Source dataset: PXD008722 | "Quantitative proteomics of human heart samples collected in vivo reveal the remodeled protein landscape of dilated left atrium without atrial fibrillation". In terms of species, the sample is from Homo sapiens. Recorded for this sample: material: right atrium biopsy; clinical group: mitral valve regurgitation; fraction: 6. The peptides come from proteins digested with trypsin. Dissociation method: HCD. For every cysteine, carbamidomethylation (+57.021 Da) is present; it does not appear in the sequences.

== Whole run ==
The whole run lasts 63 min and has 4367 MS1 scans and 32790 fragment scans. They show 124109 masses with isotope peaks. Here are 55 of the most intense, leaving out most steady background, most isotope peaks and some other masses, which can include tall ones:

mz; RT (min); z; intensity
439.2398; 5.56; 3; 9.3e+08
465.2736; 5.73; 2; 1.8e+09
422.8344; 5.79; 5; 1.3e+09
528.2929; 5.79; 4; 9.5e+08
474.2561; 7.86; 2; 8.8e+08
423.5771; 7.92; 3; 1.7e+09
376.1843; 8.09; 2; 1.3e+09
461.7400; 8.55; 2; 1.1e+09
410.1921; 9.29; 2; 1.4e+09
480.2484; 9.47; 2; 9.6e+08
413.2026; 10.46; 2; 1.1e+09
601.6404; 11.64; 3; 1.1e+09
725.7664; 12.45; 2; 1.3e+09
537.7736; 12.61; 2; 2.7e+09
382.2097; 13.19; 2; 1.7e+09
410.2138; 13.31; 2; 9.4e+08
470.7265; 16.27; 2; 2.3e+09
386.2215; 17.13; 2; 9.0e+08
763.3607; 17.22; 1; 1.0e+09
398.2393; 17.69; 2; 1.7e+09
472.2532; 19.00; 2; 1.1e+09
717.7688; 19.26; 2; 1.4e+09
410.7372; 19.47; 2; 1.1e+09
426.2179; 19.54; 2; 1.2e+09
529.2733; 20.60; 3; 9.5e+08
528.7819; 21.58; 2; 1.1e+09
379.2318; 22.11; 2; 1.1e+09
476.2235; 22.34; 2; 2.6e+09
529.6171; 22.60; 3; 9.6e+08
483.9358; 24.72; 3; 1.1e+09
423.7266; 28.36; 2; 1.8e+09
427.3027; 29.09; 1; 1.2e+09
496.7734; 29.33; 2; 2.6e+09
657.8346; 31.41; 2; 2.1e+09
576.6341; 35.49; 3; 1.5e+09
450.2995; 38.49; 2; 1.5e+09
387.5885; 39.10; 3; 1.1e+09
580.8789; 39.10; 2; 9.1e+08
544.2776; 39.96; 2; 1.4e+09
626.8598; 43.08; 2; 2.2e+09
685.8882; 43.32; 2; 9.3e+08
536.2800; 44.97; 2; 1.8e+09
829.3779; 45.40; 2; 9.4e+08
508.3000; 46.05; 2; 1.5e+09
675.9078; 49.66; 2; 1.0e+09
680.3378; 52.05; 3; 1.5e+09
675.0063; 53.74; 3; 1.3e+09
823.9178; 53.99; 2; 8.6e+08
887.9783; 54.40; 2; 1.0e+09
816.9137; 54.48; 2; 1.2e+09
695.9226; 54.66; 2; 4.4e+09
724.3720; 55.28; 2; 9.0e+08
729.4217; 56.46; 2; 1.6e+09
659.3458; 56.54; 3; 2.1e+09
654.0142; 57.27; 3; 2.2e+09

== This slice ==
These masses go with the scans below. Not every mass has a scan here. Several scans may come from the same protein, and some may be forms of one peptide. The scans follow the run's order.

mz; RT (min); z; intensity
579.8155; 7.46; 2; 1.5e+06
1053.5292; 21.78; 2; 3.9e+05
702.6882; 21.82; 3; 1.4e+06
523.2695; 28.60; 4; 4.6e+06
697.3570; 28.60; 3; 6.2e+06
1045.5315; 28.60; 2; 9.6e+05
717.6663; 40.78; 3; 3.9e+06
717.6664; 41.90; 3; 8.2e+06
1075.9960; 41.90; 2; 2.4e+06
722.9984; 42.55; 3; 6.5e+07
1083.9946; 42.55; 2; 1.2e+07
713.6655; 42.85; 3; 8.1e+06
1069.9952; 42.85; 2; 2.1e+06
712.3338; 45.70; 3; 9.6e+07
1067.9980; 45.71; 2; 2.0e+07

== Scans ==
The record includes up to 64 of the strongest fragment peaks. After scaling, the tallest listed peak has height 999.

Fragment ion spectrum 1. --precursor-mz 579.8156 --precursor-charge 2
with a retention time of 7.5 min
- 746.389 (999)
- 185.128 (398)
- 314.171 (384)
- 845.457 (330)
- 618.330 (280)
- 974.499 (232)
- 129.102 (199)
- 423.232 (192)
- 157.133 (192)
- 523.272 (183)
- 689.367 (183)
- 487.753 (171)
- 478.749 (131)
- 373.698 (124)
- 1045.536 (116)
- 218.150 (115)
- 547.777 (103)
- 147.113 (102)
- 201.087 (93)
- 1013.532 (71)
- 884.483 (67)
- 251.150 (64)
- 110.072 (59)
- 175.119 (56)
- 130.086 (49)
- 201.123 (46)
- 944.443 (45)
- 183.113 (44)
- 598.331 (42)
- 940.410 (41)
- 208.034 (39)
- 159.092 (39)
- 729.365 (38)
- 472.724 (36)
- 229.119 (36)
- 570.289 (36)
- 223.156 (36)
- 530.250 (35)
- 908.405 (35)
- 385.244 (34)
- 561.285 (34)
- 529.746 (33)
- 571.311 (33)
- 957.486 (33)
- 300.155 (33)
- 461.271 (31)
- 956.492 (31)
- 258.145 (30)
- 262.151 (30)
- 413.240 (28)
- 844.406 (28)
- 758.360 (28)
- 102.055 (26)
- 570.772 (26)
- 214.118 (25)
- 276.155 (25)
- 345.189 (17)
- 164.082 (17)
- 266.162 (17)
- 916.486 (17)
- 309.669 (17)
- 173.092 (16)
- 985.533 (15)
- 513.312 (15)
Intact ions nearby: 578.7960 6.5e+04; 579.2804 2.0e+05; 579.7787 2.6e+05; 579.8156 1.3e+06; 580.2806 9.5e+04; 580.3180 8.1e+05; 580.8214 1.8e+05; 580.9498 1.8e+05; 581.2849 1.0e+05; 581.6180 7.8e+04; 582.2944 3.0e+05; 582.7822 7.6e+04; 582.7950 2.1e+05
Assignment: IAEVGAGGNKSR, 0.99
Protein: Transcriptional activator protein Pur-alpha (PURA, Q00577)
Fragment annotation: 102.055 = imm. E | 157.133 = a2 | 173.092 = internal AE-CO | 175.119 = y1 | 185.128 = b2 | 201.087 = internal AE | 201.123 = internal EV-CO | 229.119 = internal EV | 262.151 = y2 | 300.155 = internal AEV | 309.669 = y6(2+) | 314.171 = b3 | 345.189 = y7(2+) | 373.698 = y8(2+) | 385.244 = a4 | 413.240 = b4 | 423.232 = y9(2+) | 478.749 = y10-H2O(2+) | 487.753 = y10(2+) | 523.272 = y11(2+) | 618.330 = y6 | 689.367 = y7 | 729.365 = y8-NH3 | 746.389 = y8 | 845.457 = y9 | 956.492 = y10-H2O | 974.499 = y10 | 1045.536 = y11

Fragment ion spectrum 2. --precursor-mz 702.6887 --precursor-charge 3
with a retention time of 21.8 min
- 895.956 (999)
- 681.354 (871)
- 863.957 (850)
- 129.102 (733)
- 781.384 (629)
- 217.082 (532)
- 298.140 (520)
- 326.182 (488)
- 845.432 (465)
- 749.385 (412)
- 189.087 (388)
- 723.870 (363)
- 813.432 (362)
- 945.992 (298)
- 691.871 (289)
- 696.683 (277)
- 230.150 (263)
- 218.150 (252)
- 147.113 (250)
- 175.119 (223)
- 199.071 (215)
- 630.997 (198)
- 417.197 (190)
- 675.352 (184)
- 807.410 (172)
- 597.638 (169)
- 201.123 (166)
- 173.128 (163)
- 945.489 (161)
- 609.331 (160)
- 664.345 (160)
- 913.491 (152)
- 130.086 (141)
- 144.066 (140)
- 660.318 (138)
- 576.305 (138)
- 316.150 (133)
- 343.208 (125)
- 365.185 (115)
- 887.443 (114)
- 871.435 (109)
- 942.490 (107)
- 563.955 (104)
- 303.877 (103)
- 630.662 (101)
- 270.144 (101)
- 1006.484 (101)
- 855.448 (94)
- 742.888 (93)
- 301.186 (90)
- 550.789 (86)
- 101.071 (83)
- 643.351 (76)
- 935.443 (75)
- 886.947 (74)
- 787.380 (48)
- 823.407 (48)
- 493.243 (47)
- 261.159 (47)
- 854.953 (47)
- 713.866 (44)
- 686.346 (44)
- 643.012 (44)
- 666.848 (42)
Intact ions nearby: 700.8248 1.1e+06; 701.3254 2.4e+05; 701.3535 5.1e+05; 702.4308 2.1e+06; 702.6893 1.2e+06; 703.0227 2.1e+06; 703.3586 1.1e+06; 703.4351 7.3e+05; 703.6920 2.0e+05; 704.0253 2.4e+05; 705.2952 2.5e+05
Assignment: DTVTKDNGIRPSSLEQM(ox)AK, 0.99
Protein: Trifunctional enzyme subunit beta, mitochondrial (HADHB, P55084)
Fragment annotation: 101.071 = imm. Q | 129.102 = y1-H2O | 130.086 = y1-NH3 | 147.113 = y1 | 189.087 = a2 | 199.071 = b2-H2O | 201.123 = y2-NH3 | 217.082 = b2 | 218.150 = y2 | 230.150 = internal TK | 298.140 = b3-H2O | 301.186 = y3-CH4SO | 316.150 = b3 | 365.185 = y3 | 417.197 = b4 | 493.243 = y4 | 550.789 = b10(2+) | 597.638 = y16(3+) | 630.662 = y17(3+) | 630.997 = y17(3+) 13C | 660.318 = b6 | 664.345 = y18(3+) | 666.848 = y12(2+) | 681.354 = precursor-CH4SO(3+) | 686.346 = b13(2+) | 691.871 = y13-CH4SO(2+) | 696.683 = precursor-H2O(3+) | 723.870 = y13(2+) | 742.888 = b14(2+) | 749.385 = y14-CH4SO(2+) | 781.384 = y14(2+) | 807.410 = b15(2+) | 813.432 = y15-CH4SO(2+) | 845.432 = y15(2+) | 863.957 = y16-CH4SO(2+) | 871.435 = b16(2+) | 886.947 = y16-H2O(2+) | 887.443 = y16-NH3(2+) | 895.956 = y16(2+) | 913.491 = y17-CH4SO(2+) | 942.490 = y9-CH4SO | 945.489 = y17(2+) | 945.992 = y17(2+) 13C | 1006.484 = y9

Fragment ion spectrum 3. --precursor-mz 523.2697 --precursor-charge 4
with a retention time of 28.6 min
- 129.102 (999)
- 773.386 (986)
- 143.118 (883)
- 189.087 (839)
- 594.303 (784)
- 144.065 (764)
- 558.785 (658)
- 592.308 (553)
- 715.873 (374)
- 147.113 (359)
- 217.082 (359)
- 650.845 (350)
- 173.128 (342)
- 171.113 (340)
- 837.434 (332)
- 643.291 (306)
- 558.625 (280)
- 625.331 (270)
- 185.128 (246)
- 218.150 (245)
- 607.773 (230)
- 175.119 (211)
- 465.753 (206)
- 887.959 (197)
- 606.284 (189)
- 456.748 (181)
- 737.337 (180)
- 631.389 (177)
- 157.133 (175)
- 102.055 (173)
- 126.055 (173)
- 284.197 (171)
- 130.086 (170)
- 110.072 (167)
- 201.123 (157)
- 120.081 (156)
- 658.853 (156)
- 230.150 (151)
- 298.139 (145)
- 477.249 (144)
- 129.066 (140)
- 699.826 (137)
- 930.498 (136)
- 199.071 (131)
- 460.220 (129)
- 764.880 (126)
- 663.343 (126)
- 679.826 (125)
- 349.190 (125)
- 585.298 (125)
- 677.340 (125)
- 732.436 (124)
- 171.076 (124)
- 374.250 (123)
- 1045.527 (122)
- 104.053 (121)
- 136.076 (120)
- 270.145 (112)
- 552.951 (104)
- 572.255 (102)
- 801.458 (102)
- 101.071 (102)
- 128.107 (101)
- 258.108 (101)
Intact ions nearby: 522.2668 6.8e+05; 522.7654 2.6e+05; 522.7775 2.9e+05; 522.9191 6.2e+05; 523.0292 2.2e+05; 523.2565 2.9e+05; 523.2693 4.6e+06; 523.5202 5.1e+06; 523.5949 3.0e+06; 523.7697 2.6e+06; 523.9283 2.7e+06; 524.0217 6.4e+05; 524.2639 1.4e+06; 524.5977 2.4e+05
Compared with scan 2, the neutral mass is about 15.99 Da lighter. Shared peaks include that scan's b2, y1 and y2. Moved by the same mass, divided by the ion's charge: scan 2's y3 to 349.190, y4 to 477.249, y12(2+) to 658.853, y13(2+) to 715.873, y14(2+) to 773.386.
Assignment: DTVTKDNGIRPSSLEQMAK, 0.99
Protein: Trifunctional enzyme subunit beta, mitochondrial (HADHB, P55084)
Fragment annotation: 101.071 = imm. Q | 102.055 = imm. E | 104.053 = imm. M | 129.102 = y1-H2O | 130.086 = y1-NH3 | 143.118 = internal GI-CO | 147.113 = y1 | 171.113 = internal GI | 189.087 = a2 | 199.071 = b2-H2O | 201.123 = y2-NH3 | 217.082 = b2 | 218.150 = y2 | 230.150 = internal TK | 258.108 = internal EQ | 298.139 = b3-H2O | 349.190 = y3 | 460.220 = y4-NH3 | 477.249 = y4 | 558.625 = y15(3+) | 592.308 = y16(3+) | 625.331 = y17(3+) | 643.291 = b6-NH3 | 658.853 = y12(2+) | 677.340 = b13-H2O(2+) | 715.873 = y13(2+) | 764.880 = y14-NH3(2+) | 773.386 = y14(2+) | 837.434 = y15(2+) | 887.959 = y16(2+) | 1045.527 = precursor(2+)

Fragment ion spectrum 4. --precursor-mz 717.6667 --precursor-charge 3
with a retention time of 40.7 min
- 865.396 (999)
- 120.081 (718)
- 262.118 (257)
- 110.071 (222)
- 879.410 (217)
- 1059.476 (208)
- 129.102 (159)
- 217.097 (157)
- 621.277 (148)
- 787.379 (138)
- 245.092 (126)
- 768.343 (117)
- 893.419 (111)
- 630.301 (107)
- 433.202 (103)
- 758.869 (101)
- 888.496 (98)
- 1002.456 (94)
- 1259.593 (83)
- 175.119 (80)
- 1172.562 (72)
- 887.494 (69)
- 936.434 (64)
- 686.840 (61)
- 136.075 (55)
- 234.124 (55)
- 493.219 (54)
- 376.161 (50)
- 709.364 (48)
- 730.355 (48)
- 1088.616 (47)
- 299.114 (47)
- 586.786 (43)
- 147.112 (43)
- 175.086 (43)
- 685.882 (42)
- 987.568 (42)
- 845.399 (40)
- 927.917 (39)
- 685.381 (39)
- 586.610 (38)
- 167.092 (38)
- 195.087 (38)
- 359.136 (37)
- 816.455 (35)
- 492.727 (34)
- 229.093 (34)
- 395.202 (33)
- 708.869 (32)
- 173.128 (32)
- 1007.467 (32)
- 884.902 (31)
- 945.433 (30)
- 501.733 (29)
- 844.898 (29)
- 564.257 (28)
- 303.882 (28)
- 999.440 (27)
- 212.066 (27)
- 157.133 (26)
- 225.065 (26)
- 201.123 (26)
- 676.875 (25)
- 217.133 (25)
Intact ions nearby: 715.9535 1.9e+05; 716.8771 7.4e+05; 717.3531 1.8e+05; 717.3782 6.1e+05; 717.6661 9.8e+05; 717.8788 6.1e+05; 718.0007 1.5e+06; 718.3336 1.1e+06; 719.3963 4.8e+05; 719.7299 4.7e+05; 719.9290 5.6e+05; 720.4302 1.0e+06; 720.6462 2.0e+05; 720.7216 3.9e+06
Assignment: FNNW(ox)GGSLSLGHPFGATGCR, 0.75
Protein: Trifunctional enzyme subunit beta, mitochondrial (HADHB, P55084), if the peptide is right
Fragment annotation: 110.071 = imm. H | 120.081 = imm. F | 167.092 = internal GH-CO | 173.128 = internal SL-CO | 175.119 = y1 | 195.087 = internal GH | 201.123 = internal SL | 229.093 = internal NN | 234.124 = a2 | 245.092 = b2-NH3 | 262.118 = b2 | 359.136 = b3-NH3 | 376.161 = b3 | 395.202 = internal SLGH | 433.202 = y8(2+) | 492.727 = y9-H2O(2+) | 493.219 = y4 | 501.733 = y9(2+) | 564.257 = y5 | 586.786 = y11(2+) | 621.277 = y6 | 630.301 = y12(2+) | 686.840 = y13(2+) | 730.355 = y14(2+) | 758.869 = y15(2+) | 768.343 = y7 | 787.379 = y16(2+) | 865.396 = y8 | 879.410 = y17-H2O(2+) | 936.434 = y18-H2O(2+) | 945.433 = y18(2+) | 1002.456 = y9 | 1059.476 = y10 | 1172.562 = y11 | 1259.593 = y12

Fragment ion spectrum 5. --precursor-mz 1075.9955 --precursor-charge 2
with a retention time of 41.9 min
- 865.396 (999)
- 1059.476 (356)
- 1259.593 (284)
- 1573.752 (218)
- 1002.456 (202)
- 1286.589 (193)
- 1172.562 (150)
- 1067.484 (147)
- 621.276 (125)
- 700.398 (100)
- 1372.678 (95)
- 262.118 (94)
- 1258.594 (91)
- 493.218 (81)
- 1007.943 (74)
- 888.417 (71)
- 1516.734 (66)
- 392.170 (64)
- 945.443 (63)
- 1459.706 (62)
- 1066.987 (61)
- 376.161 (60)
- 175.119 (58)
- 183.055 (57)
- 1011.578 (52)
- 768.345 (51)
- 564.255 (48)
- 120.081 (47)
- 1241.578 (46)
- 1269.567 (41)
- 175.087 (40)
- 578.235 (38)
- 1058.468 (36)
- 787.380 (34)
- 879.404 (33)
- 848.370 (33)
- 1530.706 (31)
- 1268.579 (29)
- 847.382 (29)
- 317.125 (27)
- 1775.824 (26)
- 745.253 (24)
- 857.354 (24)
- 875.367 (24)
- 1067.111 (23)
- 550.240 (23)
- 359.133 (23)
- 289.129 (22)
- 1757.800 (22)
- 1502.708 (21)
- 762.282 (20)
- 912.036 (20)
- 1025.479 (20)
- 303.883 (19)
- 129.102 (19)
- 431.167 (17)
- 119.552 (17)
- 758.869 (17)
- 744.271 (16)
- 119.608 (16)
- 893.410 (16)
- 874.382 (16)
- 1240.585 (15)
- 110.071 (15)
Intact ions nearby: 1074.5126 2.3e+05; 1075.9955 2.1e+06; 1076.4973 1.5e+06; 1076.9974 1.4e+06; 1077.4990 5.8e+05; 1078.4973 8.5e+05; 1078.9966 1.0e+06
Assignment: FNNW(ox)GGSLSLGHPFGATGCR, 0.90
Protein: Trifunctional enzyme subunit beta, mitochondrial (HADHB, P55084)
Fragment annotation: 110.071 = imm. H | 120.081 = imm. F | 175.119 = y1 | 262.118 = b2 | 289.129 = internal NW(ox)-CO | 317.125 = internal NW(ox) | 359.133 = b3-NH3 | 376.161 = b3 | 392.170 = y3 | 431.167 = internal NNW(ox) | 493.218 = y4 | 550.240 = a4 | 564.255 = y5 | 578.235 = b4 | 621.276 = y6 | 758.869 = y15(2+) | 762.282 = b7-NH3 | 768.345 = y7 | 787.380 = y16(2+) | 847.382 = y8-H2O | 848.370 = y8-NH3 | 865.396 = y8 | 874.382 = b8-H2O | 875.367 = b8-NH3 | 879.404 = y17-H2O(2+) | 888.417 = y17(2+) | 945.443 = y18(2+) | 1002.456 = y9 | 1059.476 = y10 | 1066.987 = precursor-H2O(2+) | 1067.484 = precursor-NH3(2+) | 1172.562 = y11 | 1241.578 = y12-H2O | 1258.594 = a12 | 1259.593 = y12 | 1268.579 = b12-H2O | 1269.567 = b12-NH3 | 1286.589 = b12 | 1372.678 = y13 | 1459.706 = y14 | 1502.708 = a14 | 1516.734 = y15 | 1530.706 = b14 | 1573.752 = y16 | 1775.824 = y17

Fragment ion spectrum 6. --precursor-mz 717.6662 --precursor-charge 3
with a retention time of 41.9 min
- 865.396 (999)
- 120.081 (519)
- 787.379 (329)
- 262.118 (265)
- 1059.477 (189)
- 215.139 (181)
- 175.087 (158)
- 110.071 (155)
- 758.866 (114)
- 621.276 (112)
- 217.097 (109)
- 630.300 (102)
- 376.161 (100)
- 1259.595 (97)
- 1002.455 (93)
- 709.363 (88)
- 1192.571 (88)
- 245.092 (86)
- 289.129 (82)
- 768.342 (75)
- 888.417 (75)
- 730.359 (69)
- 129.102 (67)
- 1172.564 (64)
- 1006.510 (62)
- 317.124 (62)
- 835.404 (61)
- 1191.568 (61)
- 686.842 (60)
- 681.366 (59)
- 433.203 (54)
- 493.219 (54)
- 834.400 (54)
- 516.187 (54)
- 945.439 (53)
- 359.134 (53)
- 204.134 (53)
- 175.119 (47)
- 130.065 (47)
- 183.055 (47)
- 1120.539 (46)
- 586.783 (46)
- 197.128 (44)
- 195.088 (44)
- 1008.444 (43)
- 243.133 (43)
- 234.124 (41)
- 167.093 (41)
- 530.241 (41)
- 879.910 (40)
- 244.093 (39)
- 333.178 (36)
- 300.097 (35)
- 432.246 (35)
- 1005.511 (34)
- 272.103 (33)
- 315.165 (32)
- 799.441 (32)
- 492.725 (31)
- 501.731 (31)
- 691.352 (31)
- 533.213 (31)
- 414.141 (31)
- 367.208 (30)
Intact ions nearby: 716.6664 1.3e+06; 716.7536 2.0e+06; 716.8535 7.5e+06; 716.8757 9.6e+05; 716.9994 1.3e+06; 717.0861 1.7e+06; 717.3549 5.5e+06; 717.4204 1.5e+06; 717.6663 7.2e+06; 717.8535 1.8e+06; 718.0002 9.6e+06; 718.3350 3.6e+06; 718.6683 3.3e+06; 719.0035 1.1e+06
Same neutral mass as scan 5, in a different charge state and at about the same time. Recurring here: that scan's y9, y10, y11, y12, y15(2+), y16(2+), y17(2+) and y18(2+).
Assignment: FNNW(ox)GGSLSLGHPFGATGCR, 0.90
Protein: Trifunctional enzyme subunit beta, mitochondrial (HADHB, P55084)
Fragment annotation: 110.071 = imm. H | 120.081 = imm. F | 167.093 = internal GH-CO | 175.119 = y1 | 195.088 = internal GH | 234.124 = a2 | 245.092 = b2-NH3 | 262.118 = b2 | 289.129 = internal NW(ox)-CO | 315.165 = internal GGSL | 317.124 = internal NW(ox) | 359.134 = b3-NH3 | 376.161 = b3 | 433.203 = y8(2+) | 492.725 = y9-H2O(2+) | 493.219 = y4 | 501.731 = y9(2+) | 530.241 = y10(2+) | 586.783 = y11(2+) | 621.276 = y6 | 630.300 = y12(2+) | 686.842 = y13(2+) | 730.359 = y14(2+) | 758.866 = y15(2+) | 768.342 = y7 | 787.379 = y16(2+) | 865.396 = y8 | 879.910 = y17-NH3(2+) | 888.417 = y17(2+) | 945.439 = y18(2+) | 1002.455 = y9 | 1059.477 = y10 | 1172.564 = y11 | 1259.595 = y12

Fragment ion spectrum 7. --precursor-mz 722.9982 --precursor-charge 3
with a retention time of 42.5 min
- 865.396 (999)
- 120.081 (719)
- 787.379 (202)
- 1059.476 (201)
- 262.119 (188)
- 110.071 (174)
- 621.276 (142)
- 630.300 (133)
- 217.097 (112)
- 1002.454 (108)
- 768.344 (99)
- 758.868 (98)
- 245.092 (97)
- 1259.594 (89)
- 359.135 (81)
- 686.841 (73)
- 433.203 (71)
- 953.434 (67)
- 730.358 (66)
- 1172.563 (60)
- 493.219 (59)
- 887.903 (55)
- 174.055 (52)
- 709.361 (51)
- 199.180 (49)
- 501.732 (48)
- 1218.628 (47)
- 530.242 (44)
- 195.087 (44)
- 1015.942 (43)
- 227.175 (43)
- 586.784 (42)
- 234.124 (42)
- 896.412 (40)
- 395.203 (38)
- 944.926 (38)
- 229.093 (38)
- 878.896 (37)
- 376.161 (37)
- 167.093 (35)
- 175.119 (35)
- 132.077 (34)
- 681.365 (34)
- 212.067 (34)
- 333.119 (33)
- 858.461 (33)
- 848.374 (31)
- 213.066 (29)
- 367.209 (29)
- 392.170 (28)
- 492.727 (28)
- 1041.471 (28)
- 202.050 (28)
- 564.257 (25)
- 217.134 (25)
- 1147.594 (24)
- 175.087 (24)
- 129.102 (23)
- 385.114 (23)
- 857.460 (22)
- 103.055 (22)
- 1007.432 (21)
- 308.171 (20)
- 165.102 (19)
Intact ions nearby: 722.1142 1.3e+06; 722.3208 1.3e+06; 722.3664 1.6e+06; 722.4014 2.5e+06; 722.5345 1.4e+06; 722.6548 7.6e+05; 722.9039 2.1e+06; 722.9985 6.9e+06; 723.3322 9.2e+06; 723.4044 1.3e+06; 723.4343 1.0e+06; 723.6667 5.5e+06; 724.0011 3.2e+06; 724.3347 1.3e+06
Against scan 6, this peptide measures about 16.00 Da heavier. Recurring here: scan 6's y11, y11(2+), y12, y12(2+), y13(2+), y14(2+), y15(2+) and y16(2+). Moved by the same mass, divided by the ion's charge: scan 6's y17(2+) to 896.412, y18(2+) to 953.434.
Assignment: FNNW(diox)GGSLSLGHPFGATGCR, 0.90
Protein: Trifunctional enzyme subunit beta, mitochondrial (HADHB, P55084)
Fragment annotation: 110.071 = imm. H | 120.081 = imm. F | 167.093 = internal GH-CO | 175.119 = y1 | 195.087 = internal GH | 229.093 = internal NN | 234.124 = a2 | 245.092 = b2-NH3 | 262.119 = b2 | 308.171 = internal LGH | 333.119 = internal NW(diox) | 359.135 = b3-NH3 | 376.161 = b3 | 392.170 = y3 | 395.203 = internal SLGH | 433.203 = y8(2+) | 492.727 = y9-H2O(2+) | 493.219 = y4 | 501.732 = y9(2+) | 530.242 = y10(2+) | 564.257 = y5 | 586.784 = y11(2+) | 621.276 = y6 | 630.300 = y12(2+) | 686.841 = y13(2+) | 730.358 = y14(2+) | 758.868 = y15(2+) | 768.344 = y7 | 787.379 = y16(2+) | 848.374 = y8-NH3 | 865.396 = y8 | 887.903 = y17-NH3(2+) | 896.412 = y17(2+) | 944.926 = y18-NH3(2+) | 953.434 = y18(2+) | 1002.454 = y9 | 1041.471 = y10-H2O | 1059.476 = y10 | 1172.563 = y11 | 1259.594 = y12

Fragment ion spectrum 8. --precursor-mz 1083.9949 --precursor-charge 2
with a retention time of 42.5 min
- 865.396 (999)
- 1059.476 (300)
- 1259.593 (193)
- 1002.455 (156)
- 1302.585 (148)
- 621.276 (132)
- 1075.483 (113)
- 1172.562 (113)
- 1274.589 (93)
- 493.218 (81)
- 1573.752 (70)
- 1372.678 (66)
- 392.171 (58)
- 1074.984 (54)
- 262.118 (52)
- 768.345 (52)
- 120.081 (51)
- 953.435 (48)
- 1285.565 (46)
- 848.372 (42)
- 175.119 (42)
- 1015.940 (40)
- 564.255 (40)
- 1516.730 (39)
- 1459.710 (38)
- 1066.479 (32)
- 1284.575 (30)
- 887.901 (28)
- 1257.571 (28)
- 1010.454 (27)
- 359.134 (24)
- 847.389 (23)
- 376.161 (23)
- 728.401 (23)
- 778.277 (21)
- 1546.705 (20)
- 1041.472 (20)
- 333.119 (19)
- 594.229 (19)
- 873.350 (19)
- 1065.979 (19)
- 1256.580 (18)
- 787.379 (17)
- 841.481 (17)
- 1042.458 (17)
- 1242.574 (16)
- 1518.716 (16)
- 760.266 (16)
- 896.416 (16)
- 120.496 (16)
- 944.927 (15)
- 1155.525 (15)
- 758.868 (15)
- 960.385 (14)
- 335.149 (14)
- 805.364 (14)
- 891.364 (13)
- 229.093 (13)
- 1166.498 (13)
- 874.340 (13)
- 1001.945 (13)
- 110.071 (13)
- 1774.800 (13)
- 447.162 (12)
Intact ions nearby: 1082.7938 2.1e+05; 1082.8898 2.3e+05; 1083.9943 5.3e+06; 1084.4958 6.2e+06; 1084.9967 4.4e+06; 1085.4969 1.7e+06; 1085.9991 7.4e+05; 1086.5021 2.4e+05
The same neutral mass as scan 7, in a different charge state and at about the same time. Shared peaks include scan 7's y9, y10, y11, y12, y15(2+), y16(2+), y17(2+) and y18(2+).
Assignment: FNNW(diox)GGSLSLGHPFGATGCR, 0.90
Protein: Trifunctional enzyme subunit beta, mitochondrial (HADHB, P55084)
Fragment annotation: 110.071 = imm. H | 120.081 = imm. F | 175.119 = y1 | 229.093 = internal NN | 262.118 = b2 | 333.119 = internal NW(diox) | 335.149 = y2 | 359.134 = b3-NH3 | 376.161 = b3 | 392.171 = y3 | 447.162 = internal NNW(diox) | 493.218 = y4 | 564.255 = y5 | 594.229 = b4 | 621.276 = y6 | 758.868 = y15(2+) | 768.345 = y7 | 778.277 = b7-NH3 | 787.379 = y16(2+) | 847.389 = y8-H2O | 848.372 = y8-NH3 | 865.396 = y8 | 887.901 = y17-NH3(2+) | 891.364 = b8-NH3 | 896.416 = y17(2+) | 944.927 = y18-NH3(2+) | 953.435 = y18(2+) | 1001.945 = y19-NH3(2+) | 1002.455 = y9 | 1010.454 = y19(2+) | 1041.472 = y10-H2O | 1042.458 = y10-NH3 | 1059.476 = y10 | 1074.984 = precursor-H2O(2+) | 1075.483 = precursor-NH3(2+) | 1155.525 = y11-NH3 | 1172.562 = y11 | 1242.574 = y12-NH3 | 1259.593 = y12 | 1274.589 = a12 | 1284.575 = b12-H2O | 1285.565 = b12-NH3 | 1302.585 = b12 | 1372.678 = y13 | 1459.710 = y14 | 1516.730 = y15 | 1518.716 = a14 | 1546.705 = b14 | 1573.752 = y16 | 1774.800 = y17-NH3

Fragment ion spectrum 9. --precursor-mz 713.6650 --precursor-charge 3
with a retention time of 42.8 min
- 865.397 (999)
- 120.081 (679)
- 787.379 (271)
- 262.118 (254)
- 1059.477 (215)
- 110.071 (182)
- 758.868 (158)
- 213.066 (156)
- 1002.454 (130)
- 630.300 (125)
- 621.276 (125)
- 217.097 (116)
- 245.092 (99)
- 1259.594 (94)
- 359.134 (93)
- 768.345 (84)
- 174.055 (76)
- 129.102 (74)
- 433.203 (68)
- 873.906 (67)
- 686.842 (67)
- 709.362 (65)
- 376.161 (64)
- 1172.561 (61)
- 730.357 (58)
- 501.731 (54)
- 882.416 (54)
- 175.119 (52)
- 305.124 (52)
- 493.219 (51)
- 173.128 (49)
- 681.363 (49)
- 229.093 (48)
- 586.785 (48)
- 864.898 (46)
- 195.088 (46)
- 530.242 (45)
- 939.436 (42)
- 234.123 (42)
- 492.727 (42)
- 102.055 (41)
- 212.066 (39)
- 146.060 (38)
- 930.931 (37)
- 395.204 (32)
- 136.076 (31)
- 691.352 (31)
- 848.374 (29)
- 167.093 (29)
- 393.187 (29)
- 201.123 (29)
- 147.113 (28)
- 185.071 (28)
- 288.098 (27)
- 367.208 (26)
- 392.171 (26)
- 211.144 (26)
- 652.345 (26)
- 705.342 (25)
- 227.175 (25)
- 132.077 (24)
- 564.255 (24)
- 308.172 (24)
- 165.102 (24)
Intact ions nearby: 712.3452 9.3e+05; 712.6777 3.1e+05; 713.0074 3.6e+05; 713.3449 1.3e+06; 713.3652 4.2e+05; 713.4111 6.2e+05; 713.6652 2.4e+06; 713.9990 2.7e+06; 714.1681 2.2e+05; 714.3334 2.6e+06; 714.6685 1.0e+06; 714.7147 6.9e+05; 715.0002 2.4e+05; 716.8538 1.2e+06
Against scan 5, this peptide measures about 12.00 Da lighter. Shared peaks include scan 5's y7, y8, y9, y10, y11, y12, y15(2+) and y16(2+). Moved by the same mass, divided by the ion's charge: scan 5's y17(2+) to 882.416, y18(2+) to 939.436.
Assignment: FNNW(kyn)GGSLSLGHPFGATGCR, 0.90
Protein: Trifunctional enzyme subunit beta, mitochondrial (HADHB, P55084)
Fragment annotation: 110.071 = imm. H | 120.081 = imm. F | 167.093 = internal GH-CO | 173.128 = internal SL-CO | 175.119 = y1 | 195.088 = internal GH | 201.123 = internal SL | 229.093 = internal NN | 234.123 = a2 | 245.092 = b2-NH3 | 262.118 = b2 | 305.124 = internal NW(kyn) | 308.172 = internal LGH | 359.134 = b3-NH3 | 376.161 = b3 | 392.171 = y3 | 395.204 = internal SLGH | 433.203 = y8(2+) | 492.727 = y9-H2O(2+) | 493.219 = y4 | 501.731 = y9(2+) | 530.242 = y10(2+) | 564.255 = y5 | 586.785 = y11(2+) | 621.276 = y6 | 630.300 = y12(2+) | 686.842 = y13(2+) | 730.357 = y14(2+) | 758.868 = y15(2+) | 768.345 = y7 | 787.379 = y16(2+) | 848.374 = y8-NH3 | 865.397 = y8 | 873.906 = y17-NH3(2+) | 882.416 = y17(2+) | 930.931 = y18-NH3(2+) | 939.436 = y18(2+) | 1002.454 = y9 | 1059.477 = y10 | 1172.561 = y11 | 1259.594 = y12

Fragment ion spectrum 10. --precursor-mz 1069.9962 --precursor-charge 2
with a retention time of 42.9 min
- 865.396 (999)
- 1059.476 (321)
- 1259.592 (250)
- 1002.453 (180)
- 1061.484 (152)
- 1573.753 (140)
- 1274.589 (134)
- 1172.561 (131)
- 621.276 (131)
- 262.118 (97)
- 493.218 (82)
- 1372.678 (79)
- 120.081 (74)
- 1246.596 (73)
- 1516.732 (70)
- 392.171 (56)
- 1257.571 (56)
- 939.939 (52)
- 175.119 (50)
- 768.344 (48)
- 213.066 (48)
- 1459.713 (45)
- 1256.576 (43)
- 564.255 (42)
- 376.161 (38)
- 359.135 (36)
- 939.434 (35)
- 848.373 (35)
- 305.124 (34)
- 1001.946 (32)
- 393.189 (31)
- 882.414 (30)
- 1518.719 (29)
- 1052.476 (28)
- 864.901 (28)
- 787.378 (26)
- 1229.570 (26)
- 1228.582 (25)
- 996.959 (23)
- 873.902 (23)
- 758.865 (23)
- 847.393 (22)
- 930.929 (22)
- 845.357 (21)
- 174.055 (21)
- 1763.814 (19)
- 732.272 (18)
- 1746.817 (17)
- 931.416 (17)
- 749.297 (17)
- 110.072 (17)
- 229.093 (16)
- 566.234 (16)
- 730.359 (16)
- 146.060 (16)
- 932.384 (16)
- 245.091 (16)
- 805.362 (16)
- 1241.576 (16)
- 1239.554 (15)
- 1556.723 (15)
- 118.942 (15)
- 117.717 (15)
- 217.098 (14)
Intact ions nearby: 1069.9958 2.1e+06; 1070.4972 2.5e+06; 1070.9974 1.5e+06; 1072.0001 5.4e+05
Same neutral mass as scan 9, in a different charge state and at about the same time. Shared peaks include scan 9's y10, y11, y12, y14(2+), y15(2+), y16(2+), y17(2+) and y18(2+).
Assignment: FNNW(kyn)GGSLSLGHPFGATGCR, 0.90
Protein: Trifunctional enzyme subunit beta, mitochondrial (HADHB, P55084)
Fragment annotation: 110.072 = imm. H | 120.081 = imm. F | 175.119 = y1 | 229.093 = internal NN | 245.091 = b2-NH3 | 262.118 = b2 | 305.124 = internal NW(kyn) | 359.135 = b3-NH3 | 376.161 = b3 | 392.171 = y3 | 493.218 = y4 | 564.255 = y5 | 566.234 = b4 | 621.276 = y6 | 730.359 = y14(2+) | 749.297 = b7-H2O | 758.865 = y15(2+) | 768.344 = y7 | 787.378 = y16(2+) | 847.393 = y8-H2O | 848.373 = y8-NH3 | 865.396 = y8 | 873.902 = y17-NH3(2+) | 882.414 = y17(2+) | 930.929 = y18-NH3(2+) | 939.434 = y18(2+) | 939.939 = y18(2+) 13C | 1002.453 = y9 | 1059.476 = y10 | 1061.484 = precursor-NH3(2+) | 1172.561 = y11 | 1241.576 = y12-H2O | 1246.596 = a12 | 1256.576 = b12-H2O | 1257.571 = b12-NH3 | 1259.592 = y12 | 1274.589 = b12 | 1372.678 = y13 | 1459.713 = y14 | 1516.732 = y15 | 1518.719 = b14 | 1556.723 = y16-NH3 | 1573.753 = y16 | 1763.814 = y17

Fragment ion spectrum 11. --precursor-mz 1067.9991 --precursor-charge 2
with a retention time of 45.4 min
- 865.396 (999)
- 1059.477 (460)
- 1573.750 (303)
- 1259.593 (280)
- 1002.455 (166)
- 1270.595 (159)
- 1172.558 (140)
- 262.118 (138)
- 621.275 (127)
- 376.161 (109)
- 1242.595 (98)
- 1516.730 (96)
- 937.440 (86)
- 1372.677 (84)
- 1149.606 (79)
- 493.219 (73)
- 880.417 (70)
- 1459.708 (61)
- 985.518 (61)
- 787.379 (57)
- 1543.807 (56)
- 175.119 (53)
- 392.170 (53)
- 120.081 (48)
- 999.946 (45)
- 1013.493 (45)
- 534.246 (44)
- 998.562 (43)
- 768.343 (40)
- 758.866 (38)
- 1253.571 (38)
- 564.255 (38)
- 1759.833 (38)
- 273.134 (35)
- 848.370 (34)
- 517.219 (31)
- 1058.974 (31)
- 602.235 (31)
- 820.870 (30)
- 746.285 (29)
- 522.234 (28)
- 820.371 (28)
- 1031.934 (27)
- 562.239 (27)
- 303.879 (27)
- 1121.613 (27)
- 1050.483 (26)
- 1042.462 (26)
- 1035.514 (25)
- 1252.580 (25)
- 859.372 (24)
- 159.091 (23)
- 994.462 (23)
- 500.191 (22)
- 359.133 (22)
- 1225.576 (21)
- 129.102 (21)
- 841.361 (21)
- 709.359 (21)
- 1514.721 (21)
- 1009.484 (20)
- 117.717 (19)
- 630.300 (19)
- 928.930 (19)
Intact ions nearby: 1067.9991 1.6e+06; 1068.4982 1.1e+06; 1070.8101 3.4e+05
Compared with scan 9, this peptide measures about 3.99 Da lighter. Shared peaks include that scan's y8, y9, y10, y11, y12, y12(2+), y15(2+) and y16(2+). Shifted by that mass, divided by the ion's charge: that scan's y17(2+) to 880.417, y18(2+) to 937.440.
Assignment: FNNWGGSLSLGHPFGATGCR, 0.99
Protein: Trifunctional enzyme subunit beta, mitochondrial (HADHB, P55084)
Fragment annotation: 120.081 = imm. F | 159.091 = imm. W | 175.119 = y1 | 262.118 = b2 | 359.133 = b3-NH3 | 376.161 = b3 | 392.170 = y3 | 493.219 = y4 | 534.246 = a4 | 562.239 = b4 | 564.255 = y5 | 602.235 = b5-NH3 | 621.275 = y6 | 630.300 = y12(2+) | 746.285 = b7-NH3 | 758.866 = y15(2+) | 768.343 = y7 | 787.379 = y16(2+) | 848.370 = y8-NH3 | 859.372 = b8-NH3 | 865.396 = y8 | 880.417 = y17(2+) | 928.930 = y18-NH3(2+) | 937.440 = y18(2+) | 994.462 = y19(2+) | 1002.455 = y9 | 1059.477 = y10 | 1172.558 = y11 | 1242.595 = a12 | 1252.580 = b12-H2O | 1253.571 = b12-NH3 | 1259.593 = y12 | 1270.595 = b12 | 1372.677 = y13 | 1459.708 = y14 | 1514.721 = b14 | 1516.730 = y15 | 1573.750 = y16 | 1759.833 = y17

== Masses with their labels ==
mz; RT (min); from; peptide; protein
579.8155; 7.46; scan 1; IAEVGAGGNKSR; PURA
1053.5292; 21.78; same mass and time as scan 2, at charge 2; DTVTKDNGIRPSSLEQM(ox)AK; HADHB
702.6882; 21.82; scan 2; DTVTKDNGIRPSSLEQM(ox)AK; HADHB
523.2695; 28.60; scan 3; DTVTKDNGIRPSSLEQMAK; HADHB
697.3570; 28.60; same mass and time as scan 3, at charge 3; DTVTKDNGIRPSSLEQMAK; HADHB
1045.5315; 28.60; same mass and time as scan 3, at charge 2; DTVTKDNGIRPSSLEQMAK; HADHB
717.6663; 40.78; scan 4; FNNW(ox)GGSLSLGHPFGATGCR (uncertain); HADHB, if the peptide is right
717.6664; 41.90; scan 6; FNNW(ox)GGSLSLGHPFGATGCR; HADHB
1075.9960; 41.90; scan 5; FNNW(ox)GGSLSLGHPFGATGCR; HADHB
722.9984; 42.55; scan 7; FNNW(diox)GGSLSLGHPFGATGCR; HADHB
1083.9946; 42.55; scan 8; FNNW(diox)GGSLSLGHPFGATGCR; HADHB
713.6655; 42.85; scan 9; FNNW(kyn)GGSLSLGHPFGATGCR; HADHB
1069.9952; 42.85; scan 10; FNNW(kyn)GGSLSLGHPFGATGCR; HADHB
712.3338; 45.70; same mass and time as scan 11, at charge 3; FNNWGGSLSLGHPFGATGCR; HADHB
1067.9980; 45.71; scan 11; FNNWGGSLSLGHPFGATGCR; HADHB

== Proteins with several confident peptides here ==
- Scans 2, 3, 5, 6, 7, 8, 9, 10 and 11: 2 peptides of Trifunctional enzyme subunit beta, mitochondrial (HADHB, P55084). These scans cover residues 273-291 and 417-436 of its 474 residues. Scan 4 may belong here too.